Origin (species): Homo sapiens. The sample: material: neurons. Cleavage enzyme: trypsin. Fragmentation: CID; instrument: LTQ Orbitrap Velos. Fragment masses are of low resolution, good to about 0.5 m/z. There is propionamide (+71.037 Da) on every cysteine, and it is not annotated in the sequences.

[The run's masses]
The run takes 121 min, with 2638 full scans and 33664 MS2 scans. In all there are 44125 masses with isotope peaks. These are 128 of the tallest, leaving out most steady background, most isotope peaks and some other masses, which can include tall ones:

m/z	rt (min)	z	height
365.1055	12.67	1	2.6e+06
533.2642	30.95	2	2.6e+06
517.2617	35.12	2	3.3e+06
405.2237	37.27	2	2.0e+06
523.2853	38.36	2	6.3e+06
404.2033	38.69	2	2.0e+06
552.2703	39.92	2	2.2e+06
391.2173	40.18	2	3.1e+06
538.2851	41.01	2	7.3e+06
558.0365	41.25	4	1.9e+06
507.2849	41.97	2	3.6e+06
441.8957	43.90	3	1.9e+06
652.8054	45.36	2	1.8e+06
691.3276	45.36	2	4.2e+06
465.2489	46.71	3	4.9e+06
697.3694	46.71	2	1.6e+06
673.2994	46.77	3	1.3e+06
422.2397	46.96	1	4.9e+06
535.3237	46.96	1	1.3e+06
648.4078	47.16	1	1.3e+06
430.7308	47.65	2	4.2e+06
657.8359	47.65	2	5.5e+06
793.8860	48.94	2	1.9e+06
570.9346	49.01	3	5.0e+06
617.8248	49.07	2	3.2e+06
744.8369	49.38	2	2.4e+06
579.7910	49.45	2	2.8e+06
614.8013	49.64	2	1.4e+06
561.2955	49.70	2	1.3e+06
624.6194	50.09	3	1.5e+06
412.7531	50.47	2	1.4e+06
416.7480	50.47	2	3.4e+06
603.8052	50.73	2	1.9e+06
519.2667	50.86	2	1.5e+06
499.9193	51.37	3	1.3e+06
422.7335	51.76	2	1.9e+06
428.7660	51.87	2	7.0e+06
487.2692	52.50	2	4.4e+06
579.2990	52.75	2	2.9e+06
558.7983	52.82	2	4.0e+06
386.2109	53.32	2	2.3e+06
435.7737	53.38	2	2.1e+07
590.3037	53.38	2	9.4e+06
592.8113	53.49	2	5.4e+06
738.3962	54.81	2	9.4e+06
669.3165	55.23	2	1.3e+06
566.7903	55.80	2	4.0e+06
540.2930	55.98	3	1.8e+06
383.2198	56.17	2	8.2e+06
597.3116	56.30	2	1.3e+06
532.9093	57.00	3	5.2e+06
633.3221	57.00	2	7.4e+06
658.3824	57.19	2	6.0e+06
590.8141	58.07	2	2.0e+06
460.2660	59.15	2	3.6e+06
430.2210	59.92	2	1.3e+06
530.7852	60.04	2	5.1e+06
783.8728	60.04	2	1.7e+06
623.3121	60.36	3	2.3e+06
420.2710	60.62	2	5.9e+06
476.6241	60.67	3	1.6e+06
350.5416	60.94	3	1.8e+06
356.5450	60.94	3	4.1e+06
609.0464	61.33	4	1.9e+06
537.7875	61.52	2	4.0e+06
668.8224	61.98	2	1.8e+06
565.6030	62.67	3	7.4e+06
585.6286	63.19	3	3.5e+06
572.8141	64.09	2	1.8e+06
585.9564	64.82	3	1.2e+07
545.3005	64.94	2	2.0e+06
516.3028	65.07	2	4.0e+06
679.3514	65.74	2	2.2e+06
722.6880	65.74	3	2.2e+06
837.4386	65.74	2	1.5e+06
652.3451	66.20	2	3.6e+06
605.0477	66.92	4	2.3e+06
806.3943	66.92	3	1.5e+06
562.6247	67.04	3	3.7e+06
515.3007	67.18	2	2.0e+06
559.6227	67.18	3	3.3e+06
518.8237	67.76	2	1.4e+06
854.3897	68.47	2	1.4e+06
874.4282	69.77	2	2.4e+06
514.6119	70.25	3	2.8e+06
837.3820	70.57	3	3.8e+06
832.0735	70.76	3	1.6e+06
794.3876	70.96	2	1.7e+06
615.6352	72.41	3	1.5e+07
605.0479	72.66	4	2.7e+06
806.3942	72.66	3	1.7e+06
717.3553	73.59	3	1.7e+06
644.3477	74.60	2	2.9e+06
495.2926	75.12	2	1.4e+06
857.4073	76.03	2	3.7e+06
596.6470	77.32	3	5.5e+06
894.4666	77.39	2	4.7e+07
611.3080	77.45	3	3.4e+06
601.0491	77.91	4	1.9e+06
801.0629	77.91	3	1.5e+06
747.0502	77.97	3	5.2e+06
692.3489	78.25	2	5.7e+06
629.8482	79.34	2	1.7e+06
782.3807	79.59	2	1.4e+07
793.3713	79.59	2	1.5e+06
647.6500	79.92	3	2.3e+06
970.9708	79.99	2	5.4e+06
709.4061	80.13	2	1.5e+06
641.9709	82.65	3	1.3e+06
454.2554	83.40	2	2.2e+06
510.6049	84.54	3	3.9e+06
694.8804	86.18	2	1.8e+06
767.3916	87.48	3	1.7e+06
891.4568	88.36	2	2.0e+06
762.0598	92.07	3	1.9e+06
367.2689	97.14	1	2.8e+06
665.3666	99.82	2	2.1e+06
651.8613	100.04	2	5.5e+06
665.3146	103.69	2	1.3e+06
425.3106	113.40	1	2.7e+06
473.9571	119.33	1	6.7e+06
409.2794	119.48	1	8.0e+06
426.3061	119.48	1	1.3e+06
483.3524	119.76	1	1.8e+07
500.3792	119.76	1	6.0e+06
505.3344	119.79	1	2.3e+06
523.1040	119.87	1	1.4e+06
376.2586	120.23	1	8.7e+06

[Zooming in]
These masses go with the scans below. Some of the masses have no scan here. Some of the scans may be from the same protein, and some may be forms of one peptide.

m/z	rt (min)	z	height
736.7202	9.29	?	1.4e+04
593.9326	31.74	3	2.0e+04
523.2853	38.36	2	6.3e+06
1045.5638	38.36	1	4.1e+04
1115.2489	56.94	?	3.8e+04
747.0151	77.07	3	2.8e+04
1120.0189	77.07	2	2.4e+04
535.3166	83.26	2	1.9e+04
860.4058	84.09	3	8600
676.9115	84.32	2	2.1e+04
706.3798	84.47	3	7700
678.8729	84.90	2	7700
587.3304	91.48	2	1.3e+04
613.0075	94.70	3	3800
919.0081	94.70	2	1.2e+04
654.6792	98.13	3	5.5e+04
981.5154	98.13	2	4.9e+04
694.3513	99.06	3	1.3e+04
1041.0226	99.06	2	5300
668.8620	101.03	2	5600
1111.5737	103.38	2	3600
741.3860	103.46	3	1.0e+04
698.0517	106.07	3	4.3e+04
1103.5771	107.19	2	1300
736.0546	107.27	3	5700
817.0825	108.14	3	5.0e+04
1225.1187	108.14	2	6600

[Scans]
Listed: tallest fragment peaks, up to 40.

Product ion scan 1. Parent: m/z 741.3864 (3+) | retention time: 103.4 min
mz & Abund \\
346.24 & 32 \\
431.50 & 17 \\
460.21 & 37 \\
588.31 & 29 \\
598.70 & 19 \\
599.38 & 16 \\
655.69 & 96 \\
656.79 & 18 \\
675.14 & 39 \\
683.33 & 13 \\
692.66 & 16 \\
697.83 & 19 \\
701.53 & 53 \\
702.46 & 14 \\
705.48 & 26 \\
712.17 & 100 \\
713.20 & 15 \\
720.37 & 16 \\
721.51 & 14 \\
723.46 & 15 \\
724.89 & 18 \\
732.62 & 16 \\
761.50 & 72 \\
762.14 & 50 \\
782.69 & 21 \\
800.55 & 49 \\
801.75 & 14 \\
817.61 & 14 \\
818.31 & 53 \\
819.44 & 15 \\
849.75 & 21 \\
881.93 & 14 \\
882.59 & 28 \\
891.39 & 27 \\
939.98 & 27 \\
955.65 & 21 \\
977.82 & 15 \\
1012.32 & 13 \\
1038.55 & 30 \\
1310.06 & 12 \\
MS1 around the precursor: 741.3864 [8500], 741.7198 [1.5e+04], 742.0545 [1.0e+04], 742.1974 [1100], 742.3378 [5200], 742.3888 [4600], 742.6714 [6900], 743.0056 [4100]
Possible sequences:
* IM[+15.9949]VAPDKDYFLIVIQNPTE	high
Protein: Dynein light chain roadblock-type 1 (DYNLRB1, Q9NP97)
Identified fragments:
712.17 b12++
655.69 b11++
761.50 b13++
701.53 y6
818.31 b14++
800.55 y7
460.21 y4
346.24 y3
588.31 y5
598.70 b10++
431.50 b4
702.46 y6 isotope
881.93 b15++
683.33 y6-H2O

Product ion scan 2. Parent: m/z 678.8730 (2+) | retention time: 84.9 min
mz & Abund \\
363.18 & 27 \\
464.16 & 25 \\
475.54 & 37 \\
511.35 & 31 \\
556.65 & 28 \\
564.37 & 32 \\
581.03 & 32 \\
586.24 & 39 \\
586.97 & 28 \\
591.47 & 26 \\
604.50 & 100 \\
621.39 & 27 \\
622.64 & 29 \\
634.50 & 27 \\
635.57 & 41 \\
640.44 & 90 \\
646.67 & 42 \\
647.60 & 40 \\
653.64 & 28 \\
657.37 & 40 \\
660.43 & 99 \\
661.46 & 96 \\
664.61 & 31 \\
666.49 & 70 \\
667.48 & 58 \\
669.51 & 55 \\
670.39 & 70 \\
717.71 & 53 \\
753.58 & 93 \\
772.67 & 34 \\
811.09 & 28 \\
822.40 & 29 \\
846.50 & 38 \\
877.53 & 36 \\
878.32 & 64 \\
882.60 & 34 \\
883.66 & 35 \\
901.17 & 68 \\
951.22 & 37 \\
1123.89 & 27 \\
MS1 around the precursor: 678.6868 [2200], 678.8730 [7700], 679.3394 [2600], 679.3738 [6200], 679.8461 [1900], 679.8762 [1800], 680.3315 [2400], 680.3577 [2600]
Possible sequences:
* VLQGLEIELQSQ	low
Protein: Keratin, type I cytoskeletal 16 (KRT16, P08779) (or a close relative), a common contaminant, if the peptide is right
Identified fragments:
604.50 y5
753.58 b7
640.44 b6
846.50 y7
882.60 b8
511.35 b5
1123.89 b10

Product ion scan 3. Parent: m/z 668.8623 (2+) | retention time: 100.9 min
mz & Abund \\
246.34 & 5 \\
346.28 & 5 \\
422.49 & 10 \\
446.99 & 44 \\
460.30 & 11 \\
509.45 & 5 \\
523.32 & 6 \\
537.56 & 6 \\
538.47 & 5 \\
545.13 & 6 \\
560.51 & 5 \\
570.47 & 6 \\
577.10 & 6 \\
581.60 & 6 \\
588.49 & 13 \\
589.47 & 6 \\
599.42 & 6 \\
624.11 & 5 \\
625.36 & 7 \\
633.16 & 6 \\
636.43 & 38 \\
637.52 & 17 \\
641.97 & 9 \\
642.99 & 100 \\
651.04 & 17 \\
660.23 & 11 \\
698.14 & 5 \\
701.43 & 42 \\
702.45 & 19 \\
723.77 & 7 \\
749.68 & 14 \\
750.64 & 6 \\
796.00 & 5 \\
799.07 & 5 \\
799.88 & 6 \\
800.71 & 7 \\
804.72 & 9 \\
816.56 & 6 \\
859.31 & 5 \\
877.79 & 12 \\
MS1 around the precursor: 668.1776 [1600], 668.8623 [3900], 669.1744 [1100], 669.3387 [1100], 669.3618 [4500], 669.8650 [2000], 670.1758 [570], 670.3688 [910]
Relative to scan 1, the neutral mass is about 885.43 Da lighter. The peaks in common include that scan's y3, y4, y5, y6 and y7.
Possible sequences:
* YFLIVIQNPTE	very high
Protein: Dynein light chain roadblock-type 1 (DYNLRB1, Q9NP97)
Identified fragments:
701.43 y6
636.43 b5
702.45 y6 isotope
637.52 b5 isotope
749.68 b6
588.49 y5
877.79 b7
460.30 y4
660.23 prec-H2O++
800.71 y7
570.47 y5-H2O
750.64 b6 isotope
589.47 y5 isotope
537.56 b4
346.28 y3
509.45 a4

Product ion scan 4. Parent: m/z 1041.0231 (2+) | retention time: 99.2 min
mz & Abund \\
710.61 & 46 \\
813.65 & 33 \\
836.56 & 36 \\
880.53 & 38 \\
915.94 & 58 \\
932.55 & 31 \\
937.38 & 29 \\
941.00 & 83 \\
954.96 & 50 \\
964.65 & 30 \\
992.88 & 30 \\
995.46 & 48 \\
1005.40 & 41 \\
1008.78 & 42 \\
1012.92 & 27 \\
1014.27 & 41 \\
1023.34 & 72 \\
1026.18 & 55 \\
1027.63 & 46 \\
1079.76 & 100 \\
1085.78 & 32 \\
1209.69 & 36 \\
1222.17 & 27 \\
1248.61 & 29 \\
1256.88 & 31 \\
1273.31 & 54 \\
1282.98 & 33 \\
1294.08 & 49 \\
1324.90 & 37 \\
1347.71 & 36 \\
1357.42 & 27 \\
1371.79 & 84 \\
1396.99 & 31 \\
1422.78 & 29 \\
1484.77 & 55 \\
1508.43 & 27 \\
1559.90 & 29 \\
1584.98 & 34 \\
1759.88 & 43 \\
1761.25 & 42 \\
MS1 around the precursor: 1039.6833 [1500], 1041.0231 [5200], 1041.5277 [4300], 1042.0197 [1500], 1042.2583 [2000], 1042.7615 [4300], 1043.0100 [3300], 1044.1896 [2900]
Possible sequences:
* SLPADILYEDQQCLVFR	high
Protein: Adenosine 5'-monophosphoramidase HINT2 (HINT2, Q9BX68)
Identified fragments:
1079.76 y8
1371.79 y10
941.00 y15++
1484.77 y11
710.61 b7
1759.88 b15
836.56 y6
964.65 y7

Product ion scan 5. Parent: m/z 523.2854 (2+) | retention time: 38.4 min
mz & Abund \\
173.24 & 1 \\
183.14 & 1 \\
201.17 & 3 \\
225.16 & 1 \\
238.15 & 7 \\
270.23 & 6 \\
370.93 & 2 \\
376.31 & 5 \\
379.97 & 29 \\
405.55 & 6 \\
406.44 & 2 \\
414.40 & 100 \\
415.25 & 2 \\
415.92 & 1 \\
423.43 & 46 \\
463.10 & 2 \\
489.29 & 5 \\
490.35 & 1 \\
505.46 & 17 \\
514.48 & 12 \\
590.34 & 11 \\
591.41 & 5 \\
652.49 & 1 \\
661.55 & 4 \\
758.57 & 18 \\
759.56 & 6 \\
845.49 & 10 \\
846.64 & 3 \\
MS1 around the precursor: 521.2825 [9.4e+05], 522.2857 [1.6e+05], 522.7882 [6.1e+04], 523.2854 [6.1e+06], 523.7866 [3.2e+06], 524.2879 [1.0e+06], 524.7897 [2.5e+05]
Possible sequences:
* LSSPATLNSR	very high
Protein: Trypsin (P00761, Sus scrofa), a common contaminant
Identified fragments:
414.40 y8-H2O++
423.43 y8++
379.97 y7++
758.57 y7
514.48 prec-H2O++
590.34 y5
845.49 y8
759.56 y7 isotope
270.23 b3-H2O
489.29 y4
376.31 y3
591.41 y5 isotope
661.55 y6
846.64 y8 isotope
201.17 b2
183.14 b2-H2O
490.35 y4 isotope

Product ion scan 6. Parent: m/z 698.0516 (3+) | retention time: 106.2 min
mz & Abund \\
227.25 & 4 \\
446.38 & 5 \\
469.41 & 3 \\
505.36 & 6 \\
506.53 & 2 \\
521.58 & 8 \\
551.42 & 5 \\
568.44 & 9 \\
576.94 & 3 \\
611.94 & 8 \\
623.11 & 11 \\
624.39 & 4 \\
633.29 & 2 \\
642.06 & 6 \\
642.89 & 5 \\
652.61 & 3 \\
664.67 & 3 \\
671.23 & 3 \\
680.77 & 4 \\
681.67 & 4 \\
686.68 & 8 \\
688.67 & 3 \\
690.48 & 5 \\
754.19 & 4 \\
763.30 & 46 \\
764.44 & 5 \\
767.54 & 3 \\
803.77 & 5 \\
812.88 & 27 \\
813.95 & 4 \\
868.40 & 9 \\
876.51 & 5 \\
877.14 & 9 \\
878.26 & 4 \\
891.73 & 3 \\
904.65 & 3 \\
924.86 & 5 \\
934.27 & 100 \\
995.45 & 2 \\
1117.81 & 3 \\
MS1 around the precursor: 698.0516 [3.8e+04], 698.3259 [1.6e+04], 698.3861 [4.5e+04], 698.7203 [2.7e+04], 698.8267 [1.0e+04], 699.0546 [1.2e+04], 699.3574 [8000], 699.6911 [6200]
Possible sequences:
* LINQVLELQHTLEDLSAR	very high
Protein: Short coiled-coil protein (SCOC, Q9UIL1)
Identified fragments:
763.30 y13++
812.88 y14++
623.11 y16+++
568.44 b5
868.40 y15-NH3++
521.58 y9++
642.06 y11++
551.42 b5-NH3
690.48 y6
876.51 y15++
446.38 y4
227.25 b2
469.41 b4
904.65 y8

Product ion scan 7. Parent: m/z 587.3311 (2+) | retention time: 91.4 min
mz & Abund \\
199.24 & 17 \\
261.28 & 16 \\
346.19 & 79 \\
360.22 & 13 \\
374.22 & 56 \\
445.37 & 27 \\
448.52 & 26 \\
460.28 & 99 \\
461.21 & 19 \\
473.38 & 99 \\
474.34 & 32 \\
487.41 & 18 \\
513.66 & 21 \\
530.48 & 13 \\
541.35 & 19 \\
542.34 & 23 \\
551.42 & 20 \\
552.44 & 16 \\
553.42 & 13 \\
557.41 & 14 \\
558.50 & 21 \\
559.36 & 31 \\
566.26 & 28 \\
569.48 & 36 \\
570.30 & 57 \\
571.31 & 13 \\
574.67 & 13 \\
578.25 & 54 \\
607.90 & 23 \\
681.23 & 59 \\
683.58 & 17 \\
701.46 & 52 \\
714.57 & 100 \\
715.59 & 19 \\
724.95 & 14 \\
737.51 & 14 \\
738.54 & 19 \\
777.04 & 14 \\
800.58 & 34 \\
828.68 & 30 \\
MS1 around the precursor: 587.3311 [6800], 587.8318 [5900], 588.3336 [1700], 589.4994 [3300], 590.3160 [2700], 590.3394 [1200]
Against scan 3, this peptide measures about 163.06 Da lighter. Shared peaks include that scan's y3, y4, y6 and y7. Moved by the same mass: scan 3's b4 to 374.22 (b3 here), b5 to 473.38 (b4 here), b7 to 714.57 (b6 here).
Possible sequences:
* FLIVIQNPTE	very high
Protein: Dynein light chain roadblock-type 1 (DYNLRB1, Q9NP97)
Identified fragments:
714.57 b6
460.28 y4
473.38 b4
346.19 y3
374.22 b3
578.25 prec-H2O++
701.46 y6
800.58 y7
474.34 b4 isotope
828.68 b7
445.37 a4
558.50 a5
715.59 b6 isotope
461.21 y4 isotope
261.28 b2

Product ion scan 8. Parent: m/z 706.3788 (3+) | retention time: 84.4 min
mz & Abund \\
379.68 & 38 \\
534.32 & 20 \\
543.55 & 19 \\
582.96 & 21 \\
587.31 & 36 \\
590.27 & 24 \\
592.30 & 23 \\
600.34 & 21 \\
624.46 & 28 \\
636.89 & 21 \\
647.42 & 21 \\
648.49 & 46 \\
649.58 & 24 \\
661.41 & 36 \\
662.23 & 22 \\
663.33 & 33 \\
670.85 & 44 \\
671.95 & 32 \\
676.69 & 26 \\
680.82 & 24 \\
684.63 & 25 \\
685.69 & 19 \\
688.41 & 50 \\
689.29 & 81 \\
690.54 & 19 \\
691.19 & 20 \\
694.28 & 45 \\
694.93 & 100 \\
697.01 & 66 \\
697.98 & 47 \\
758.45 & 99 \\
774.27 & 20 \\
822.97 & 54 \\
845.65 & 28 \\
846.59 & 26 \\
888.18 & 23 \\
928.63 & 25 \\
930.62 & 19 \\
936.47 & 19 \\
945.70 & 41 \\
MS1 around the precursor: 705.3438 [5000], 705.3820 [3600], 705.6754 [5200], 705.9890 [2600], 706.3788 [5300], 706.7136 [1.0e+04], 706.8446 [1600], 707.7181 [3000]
Against scan 5, this peptide measures about 1071.56 Da heavier. Recurring here: that scan's y5, y6, y7 and y8.
Possible sequences:
* LDNDIM[+15.9949]LIKLSSPATLNSR	moderate
Protein: Trypsin (P00761, Sus scrofa), a common contaminant, if the peptide is right
Identified fragments:
758.45 y7
587.31 y11++
661.41 y6
845.65 y8
928.63 b17++
590.27 y5
680.82 b12++
888.18 y16++
636.89 b11++
774.27 y14++

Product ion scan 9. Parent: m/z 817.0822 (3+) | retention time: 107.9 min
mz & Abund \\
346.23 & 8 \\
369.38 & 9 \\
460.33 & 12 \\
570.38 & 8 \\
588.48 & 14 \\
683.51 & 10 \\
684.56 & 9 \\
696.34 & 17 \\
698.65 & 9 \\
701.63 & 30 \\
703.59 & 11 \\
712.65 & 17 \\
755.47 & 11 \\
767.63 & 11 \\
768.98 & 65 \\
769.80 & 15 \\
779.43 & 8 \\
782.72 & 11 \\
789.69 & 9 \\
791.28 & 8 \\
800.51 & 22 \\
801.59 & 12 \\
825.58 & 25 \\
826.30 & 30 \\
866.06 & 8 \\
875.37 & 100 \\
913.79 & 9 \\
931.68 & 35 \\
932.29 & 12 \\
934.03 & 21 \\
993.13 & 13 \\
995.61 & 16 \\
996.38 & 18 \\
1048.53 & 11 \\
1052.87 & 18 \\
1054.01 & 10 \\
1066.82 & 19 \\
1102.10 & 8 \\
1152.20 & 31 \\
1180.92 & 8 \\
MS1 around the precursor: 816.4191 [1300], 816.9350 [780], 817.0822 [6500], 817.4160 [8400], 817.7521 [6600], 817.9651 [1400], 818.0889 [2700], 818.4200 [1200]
Against scan 3, the neutral mass is about 1112.51 Da heavier. Shared peaks include that scan's y3, y4, y5, y6 and y7.
Possible sequences:
* NEIMVAPDKDYFLIVIQNPTE	high
Protein: Dynein light chain roadblock-type 1 (DYNLRB1, Q9NP97)
Identified fragments:
875.37 b15++
768.98 b13++
931.68 b16++
701.63 y6
825.58 b14++
800.51 y7
1052.87 b18++
712.65 b12++
995.61 b17++
588.48 y5
801.59 y7 isotope
932.29 y16++
460.33 y4
703.59 b12-H2O++
755.47 b7
683.51 y6-H2O
913.79 y8
346.23 y3
570.38 b5-NH3 or y5-H2O
866.06 b15-H2O++

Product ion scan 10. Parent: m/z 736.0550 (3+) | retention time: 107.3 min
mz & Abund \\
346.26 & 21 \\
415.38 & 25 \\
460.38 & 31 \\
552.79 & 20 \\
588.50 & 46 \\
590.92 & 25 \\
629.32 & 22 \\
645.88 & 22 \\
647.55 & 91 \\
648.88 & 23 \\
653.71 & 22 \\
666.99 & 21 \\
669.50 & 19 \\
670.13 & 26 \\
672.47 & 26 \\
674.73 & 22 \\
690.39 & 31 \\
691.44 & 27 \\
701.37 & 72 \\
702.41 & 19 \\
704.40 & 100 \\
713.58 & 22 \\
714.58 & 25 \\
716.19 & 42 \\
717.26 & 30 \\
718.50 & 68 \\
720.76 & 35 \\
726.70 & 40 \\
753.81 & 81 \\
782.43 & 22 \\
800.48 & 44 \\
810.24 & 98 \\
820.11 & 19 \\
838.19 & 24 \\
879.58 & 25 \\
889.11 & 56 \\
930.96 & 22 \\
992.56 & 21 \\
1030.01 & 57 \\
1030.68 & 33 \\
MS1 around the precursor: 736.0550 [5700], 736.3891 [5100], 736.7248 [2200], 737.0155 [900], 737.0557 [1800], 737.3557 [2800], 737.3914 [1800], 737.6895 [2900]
Relative to scan 1, this peptide measures about 15.99 Da lighter. The peaks in common include scan 1's y3, y4, y5, y6 and y7. Shifted by that mass, divided by the ion's charge: scan 1's b4 to 415.38, b10++ to 590.92, b11++ to 647.55, b13++ to 753.81, b14++ to 810.24.
Possible sequences:
* IMVAPDKDYFLIVIQNPTE	very high
Protein: Dynein light chain roadblock-type 1 (DYNLRB1, Q9NP97)
Identified fragments:
810.24 b14++
647.55 b11++
753.81 b13++
701.37 y6
1030.01 b18++
588.50 y5
800.48 y7
460.38 y4
590.92 b10++
415.38 b4
930.96 b16++
346.26 y3
702.41 y6 isotope

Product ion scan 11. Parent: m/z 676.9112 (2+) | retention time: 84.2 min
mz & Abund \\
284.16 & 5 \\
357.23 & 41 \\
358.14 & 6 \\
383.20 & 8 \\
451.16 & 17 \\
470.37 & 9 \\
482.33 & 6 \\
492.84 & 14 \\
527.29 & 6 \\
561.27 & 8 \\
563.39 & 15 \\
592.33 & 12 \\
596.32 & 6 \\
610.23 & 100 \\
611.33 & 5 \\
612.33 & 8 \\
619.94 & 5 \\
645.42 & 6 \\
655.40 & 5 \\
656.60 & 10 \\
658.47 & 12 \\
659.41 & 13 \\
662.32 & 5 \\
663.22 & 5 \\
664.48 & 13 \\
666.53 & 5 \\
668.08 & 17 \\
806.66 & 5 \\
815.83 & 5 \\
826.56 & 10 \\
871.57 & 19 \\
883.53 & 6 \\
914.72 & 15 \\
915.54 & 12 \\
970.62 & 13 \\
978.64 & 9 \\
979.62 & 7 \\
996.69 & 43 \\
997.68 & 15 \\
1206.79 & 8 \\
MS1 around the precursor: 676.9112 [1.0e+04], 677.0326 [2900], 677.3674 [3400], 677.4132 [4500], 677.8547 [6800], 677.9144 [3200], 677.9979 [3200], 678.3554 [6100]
Possible sequences:
* GIIVVNTEGIPIK	very high
Protein: Dynein light chain roadblock-type 1 (DYNLRB1, Q9NP97)
Identified fragments:
996.69 b10
357.23 y3
871.57 y8
668.08 prec-H2O++
997.68 b10 isotope
970.62 y9
592.33 y11++
826.56 b8
656.60 y6
978.64 b10-H2O
470.37 y4
1206.79 b12
383.20 b4
482.33 b5
883.53 b9
596.32 b6
527.29 y5
358.14 y3 isotope
284.16 b3

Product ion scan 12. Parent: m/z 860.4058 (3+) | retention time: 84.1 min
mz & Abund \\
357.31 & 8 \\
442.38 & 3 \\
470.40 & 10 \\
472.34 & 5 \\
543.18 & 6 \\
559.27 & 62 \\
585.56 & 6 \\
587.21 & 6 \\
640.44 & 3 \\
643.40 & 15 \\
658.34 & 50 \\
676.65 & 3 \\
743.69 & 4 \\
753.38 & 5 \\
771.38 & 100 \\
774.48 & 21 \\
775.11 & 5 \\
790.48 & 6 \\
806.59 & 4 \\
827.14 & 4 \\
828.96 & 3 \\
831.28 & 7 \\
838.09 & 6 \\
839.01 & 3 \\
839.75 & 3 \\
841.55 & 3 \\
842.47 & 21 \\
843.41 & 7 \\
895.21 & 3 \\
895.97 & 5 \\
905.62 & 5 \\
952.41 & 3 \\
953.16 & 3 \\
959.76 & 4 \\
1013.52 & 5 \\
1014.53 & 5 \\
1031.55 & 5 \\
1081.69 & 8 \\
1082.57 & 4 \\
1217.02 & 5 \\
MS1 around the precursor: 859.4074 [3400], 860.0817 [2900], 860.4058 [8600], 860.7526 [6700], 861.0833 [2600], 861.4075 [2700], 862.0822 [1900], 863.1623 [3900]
Possible sequences:
* SPDDSCNQLTKFLYGFCKQSR	high
Protein: Glycogen [starch] synthase, liver (GYS2, P54840)
Identified fragments:
658.34 b6-H2O
774.48 y12++
842.47 b14++
790.48 b7
1014.53 b9-NH3
1013.52 b9-H2O

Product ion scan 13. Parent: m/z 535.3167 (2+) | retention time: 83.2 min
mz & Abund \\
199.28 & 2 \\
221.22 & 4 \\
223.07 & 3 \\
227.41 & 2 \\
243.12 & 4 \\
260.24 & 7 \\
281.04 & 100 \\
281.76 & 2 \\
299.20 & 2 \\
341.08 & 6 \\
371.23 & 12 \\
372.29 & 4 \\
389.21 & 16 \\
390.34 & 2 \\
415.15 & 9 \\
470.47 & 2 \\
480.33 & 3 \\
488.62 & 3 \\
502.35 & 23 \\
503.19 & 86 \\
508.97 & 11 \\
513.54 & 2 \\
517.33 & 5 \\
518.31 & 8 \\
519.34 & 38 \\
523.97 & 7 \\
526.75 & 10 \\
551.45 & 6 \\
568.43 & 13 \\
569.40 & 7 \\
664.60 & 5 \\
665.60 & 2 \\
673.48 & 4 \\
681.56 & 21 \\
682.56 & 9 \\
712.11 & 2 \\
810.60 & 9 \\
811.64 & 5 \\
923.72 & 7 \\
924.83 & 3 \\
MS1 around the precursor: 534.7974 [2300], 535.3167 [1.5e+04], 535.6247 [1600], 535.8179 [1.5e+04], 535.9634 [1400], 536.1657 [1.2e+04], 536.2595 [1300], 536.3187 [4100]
Possible sequences:
* LINQVLELQ	very high
Protein: Short coiled-coil protein (SCOC, Q9UIL1)
Identified fragments:
502.35 y4
681.56 b6
389.21 y3
568.43 b5
371.23 y3-H2O
810.60 b7
682.56 b6 isotope
260.24 y2
923.72 b8
551.45 b5-NH3
664.60 b6-NH3
811.64 b7 isotope
243.12 y2-NH3
924.83 b8 isotope
199.28 a2
227.41 b2
390.34 y3 isotope
665.60 b6-NH3 isotope

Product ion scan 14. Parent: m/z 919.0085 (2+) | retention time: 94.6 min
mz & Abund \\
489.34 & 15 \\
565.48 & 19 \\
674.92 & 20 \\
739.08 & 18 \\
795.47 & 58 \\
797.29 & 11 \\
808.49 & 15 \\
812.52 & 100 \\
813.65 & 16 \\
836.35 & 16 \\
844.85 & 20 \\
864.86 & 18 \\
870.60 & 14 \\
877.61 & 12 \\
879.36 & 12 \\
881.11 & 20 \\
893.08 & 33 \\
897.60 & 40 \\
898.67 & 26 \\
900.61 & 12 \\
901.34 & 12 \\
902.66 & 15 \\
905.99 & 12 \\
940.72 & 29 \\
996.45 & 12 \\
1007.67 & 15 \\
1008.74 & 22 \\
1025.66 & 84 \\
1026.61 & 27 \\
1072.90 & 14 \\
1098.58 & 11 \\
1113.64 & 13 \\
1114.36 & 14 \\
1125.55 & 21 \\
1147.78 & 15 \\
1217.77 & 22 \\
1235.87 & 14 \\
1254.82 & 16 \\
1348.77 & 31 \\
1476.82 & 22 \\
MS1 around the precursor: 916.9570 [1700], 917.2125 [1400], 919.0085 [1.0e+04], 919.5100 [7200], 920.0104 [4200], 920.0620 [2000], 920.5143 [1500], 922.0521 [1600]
Possible sequences:
* IIAATIENAQPILQIDN	high
Protein: Keratin, type I cytoskeletal 16 (KRT16, P08779) (or a close relative), a common contaminant
Identified fragments:
812.52 y7
1025.66 b10
795.47 y7-NH3
897.60 b9
1348.77 b13
940.72 y8
1026.61 b10 isotope
898.67 b9 isotope
1008.74 b10-NH3
1476.82 b14
1217.77 b12-H2O
1125.55 y10
565.48 b6-H2O
1254.82 y11
813.65 y7 isotope
1007.67 b10-H2O
808.49 b8-H2O
489.34 y4
1235.87 b12

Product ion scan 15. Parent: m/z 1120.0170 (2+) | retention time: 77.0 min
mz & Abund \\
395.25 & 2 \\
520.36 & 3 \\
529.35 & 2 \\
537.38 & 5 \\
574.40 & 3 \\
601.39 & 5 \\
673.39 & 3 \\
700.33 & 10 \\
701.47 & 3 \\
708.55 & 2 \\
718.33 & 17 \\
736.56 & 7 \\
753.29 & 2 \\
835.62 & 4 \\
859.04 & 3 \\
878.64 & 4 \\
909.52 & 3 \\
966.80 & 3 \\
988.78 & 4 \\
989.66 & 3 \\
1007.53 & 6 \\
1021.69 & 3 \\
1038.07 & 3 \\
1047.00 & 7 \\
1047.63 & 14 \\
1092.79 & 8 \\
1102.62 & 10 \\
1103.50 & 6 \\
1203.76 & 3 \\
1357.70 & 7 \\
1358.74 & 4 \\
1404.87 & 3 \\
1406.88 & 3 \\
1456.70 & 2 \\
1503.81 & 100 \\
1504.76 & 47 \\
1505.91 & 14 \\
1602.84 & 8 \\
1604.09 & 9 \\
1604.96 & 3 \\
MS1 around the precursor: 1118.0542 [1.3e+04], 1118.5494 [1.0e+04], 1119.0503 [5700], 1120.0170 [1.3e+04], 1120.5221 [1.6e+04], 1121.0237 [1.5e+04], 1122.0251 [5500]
Possible sequences:
* YDGSTIVPGEQGAEYQHFIQ	high
Protein: Coactosin-like protein (COTL1, Q14019)
Identified fragments:
1503.81 y13
1504.76 y13 isotope
718.33 b7-H2O
1602.84 y14
1092.79 y9
736.56 b7
835.62 y6
1404.87 b14
1203.76 y10-NH3
1406.88 y12
395.25 a4
708.55 a7

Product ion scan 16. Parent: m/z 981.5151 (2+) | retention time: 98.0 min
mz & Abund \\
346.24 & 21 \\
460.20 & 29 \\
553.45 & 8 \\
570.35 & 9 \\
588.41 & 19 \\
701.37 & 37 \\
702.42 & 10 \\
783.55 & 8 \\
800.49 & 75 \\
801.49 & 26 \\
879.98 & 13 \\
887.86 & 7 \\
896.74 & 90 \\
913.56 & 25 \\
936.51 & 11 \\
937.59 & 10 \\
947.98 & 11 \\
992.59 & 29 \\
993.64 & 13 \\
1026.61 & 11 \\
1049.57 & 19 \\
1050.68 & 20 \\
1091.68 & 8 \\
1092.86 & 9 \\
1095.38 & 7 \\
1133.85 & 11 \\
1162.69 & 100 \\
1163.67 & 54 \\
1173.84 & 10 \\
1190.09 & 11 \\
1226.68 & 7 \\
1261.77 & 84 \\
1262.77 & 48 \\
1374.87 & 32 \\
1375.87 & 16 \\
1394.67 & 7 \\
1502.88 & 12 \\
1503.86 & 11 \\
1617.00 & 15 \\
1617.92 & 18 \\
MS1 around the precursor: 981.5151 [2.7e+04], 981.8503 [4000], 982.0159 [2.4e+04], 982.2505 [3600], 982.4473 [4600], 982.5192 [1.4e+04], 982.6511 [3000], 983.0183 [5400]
Relative to scan 10, this peptide measures about 244.13 Da lighter. Recurring here: scan 10's y3, y4, y5, y6 and y7.
Possible sequences:
* VAPDKDYFLIVIQNPTE	very high
Protein: Dynein light chain roadblock-type 1 (DYNLRB1, Q9NP97)
Identified fragments:
1162.69 b10
896.74 y15++
1261.77 b11
800.49 y7
1163.67 b10 isotope
1262.77 b11 isotope
701.37 y6
1374.87 b12
460.20 y4
801.49 y7 isotope
913.56 y8
346.24 y3
588.41 y5
1049.57 b9
1617.92 b14 isotope
1375.87 b12 isotope
1617.00 b14
1502.88 b13
1026.61 y9
936.51 b8
1503.86 b13 isotope
1173.84 y10
702.42 y6 isotope
570.35 y5-H2O
783.55 y7-NH3

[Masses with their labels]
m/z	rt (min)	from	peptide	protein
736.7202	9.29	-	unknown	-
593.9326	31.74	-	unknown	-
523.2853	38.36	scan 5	LSSPATLNSR	Trypsin (P00761) of Sus scrofa, a contaminant
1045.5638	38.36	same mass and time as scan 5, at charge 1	LSSPATLNSR	Trypsin (P00761) of Sus scrofa, a contaminant
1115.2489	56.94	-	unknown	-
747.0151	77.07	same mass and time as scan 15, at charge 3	YDGSTIVPGEQGAEYQHFIQ	COTL1
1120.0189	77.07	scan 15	YDGSTIVPGEQGAEYQHFIQ	COTL1
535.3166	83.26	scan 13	LINQVLELQ	SCOC
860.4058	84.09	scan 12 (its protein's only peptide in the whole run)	SPDDSCNQLTKFLYGFCKQSR	GYS2 (rests on one peptide)
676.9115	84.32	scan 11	GIIVVNTEGIPIK	DYNLRB1
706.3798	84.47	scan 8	LDNDIM[+15.9949]LIKLSSPATLNSR (uncertain)	Trypsin (P00761) of Sus scrofa, a contaminant, if the peptide is right
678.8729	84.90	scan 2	VLQGLEIELQSQ (uncertain)	KRT16 (or a close relative), a contaminant, if the peptide is right
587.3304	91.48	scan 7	FLIVIQNPTE	DYNLRB1
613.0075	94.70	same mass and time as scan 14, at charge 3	IIAATIENAQPILQIDN	KRT16 (or a close relative), a contaminant
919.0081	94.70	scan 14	IIAATIENAQPILQIDN	KRT16 (or a close relative), a contaminant
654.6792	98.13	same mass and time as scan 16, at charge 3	VAPDKDYFLIVIQNPTE	DYNLRB1
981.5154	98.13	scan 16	VAPDKDYFLIVIQNPTE	DYNLRB1
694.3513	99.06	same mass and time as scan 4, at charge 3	SLPADILYEDQQCLVFR	HINT2
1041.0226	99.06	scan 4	SLPADILYEDQQCLVFR	HINT2
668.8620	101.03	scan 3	YFLIVIQNPTE	DYNLRB1
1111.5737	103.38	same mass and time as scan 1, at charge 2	IM[+15.9949]VAPDKDYFLIVIQNPTE	DYNLRB1
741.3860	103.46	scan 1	IM[+15.9949]VAPDKDYFLIVIQNPTE	DYNLRB1
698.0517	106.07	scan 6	LINQVLELQHTLEDLSAR	SCOC
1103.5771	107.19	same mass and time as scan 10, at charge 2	IMVAPDKDYFLIVIQNPTE	DYNLRB1
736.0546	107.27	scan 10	IMVAPDKDYFLIVIQNPTE	DYNLRB1
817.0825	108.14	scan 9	NEIMVAPDKDYFLIVIQNPTE	DYNLRB1
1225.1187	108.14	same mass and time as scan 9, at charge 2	NEIMVAPDKDYFLIVIQNPTE	DYNLRB1

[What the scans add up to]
- Scans 1, 3, 7, 9, 10, 11 and 16: 6 peptides of Dynein light chain roadblock-type 1 (DYNLRB1, Q9NP97). These scans cover residues 19-31 and 76-96 of its 96 residues.
- Scans 6 and 13: 2 peptides of Short coiled-coil protein (SCOC, Q9UIL1). These scans cover residues 100-117 of its 159 residues.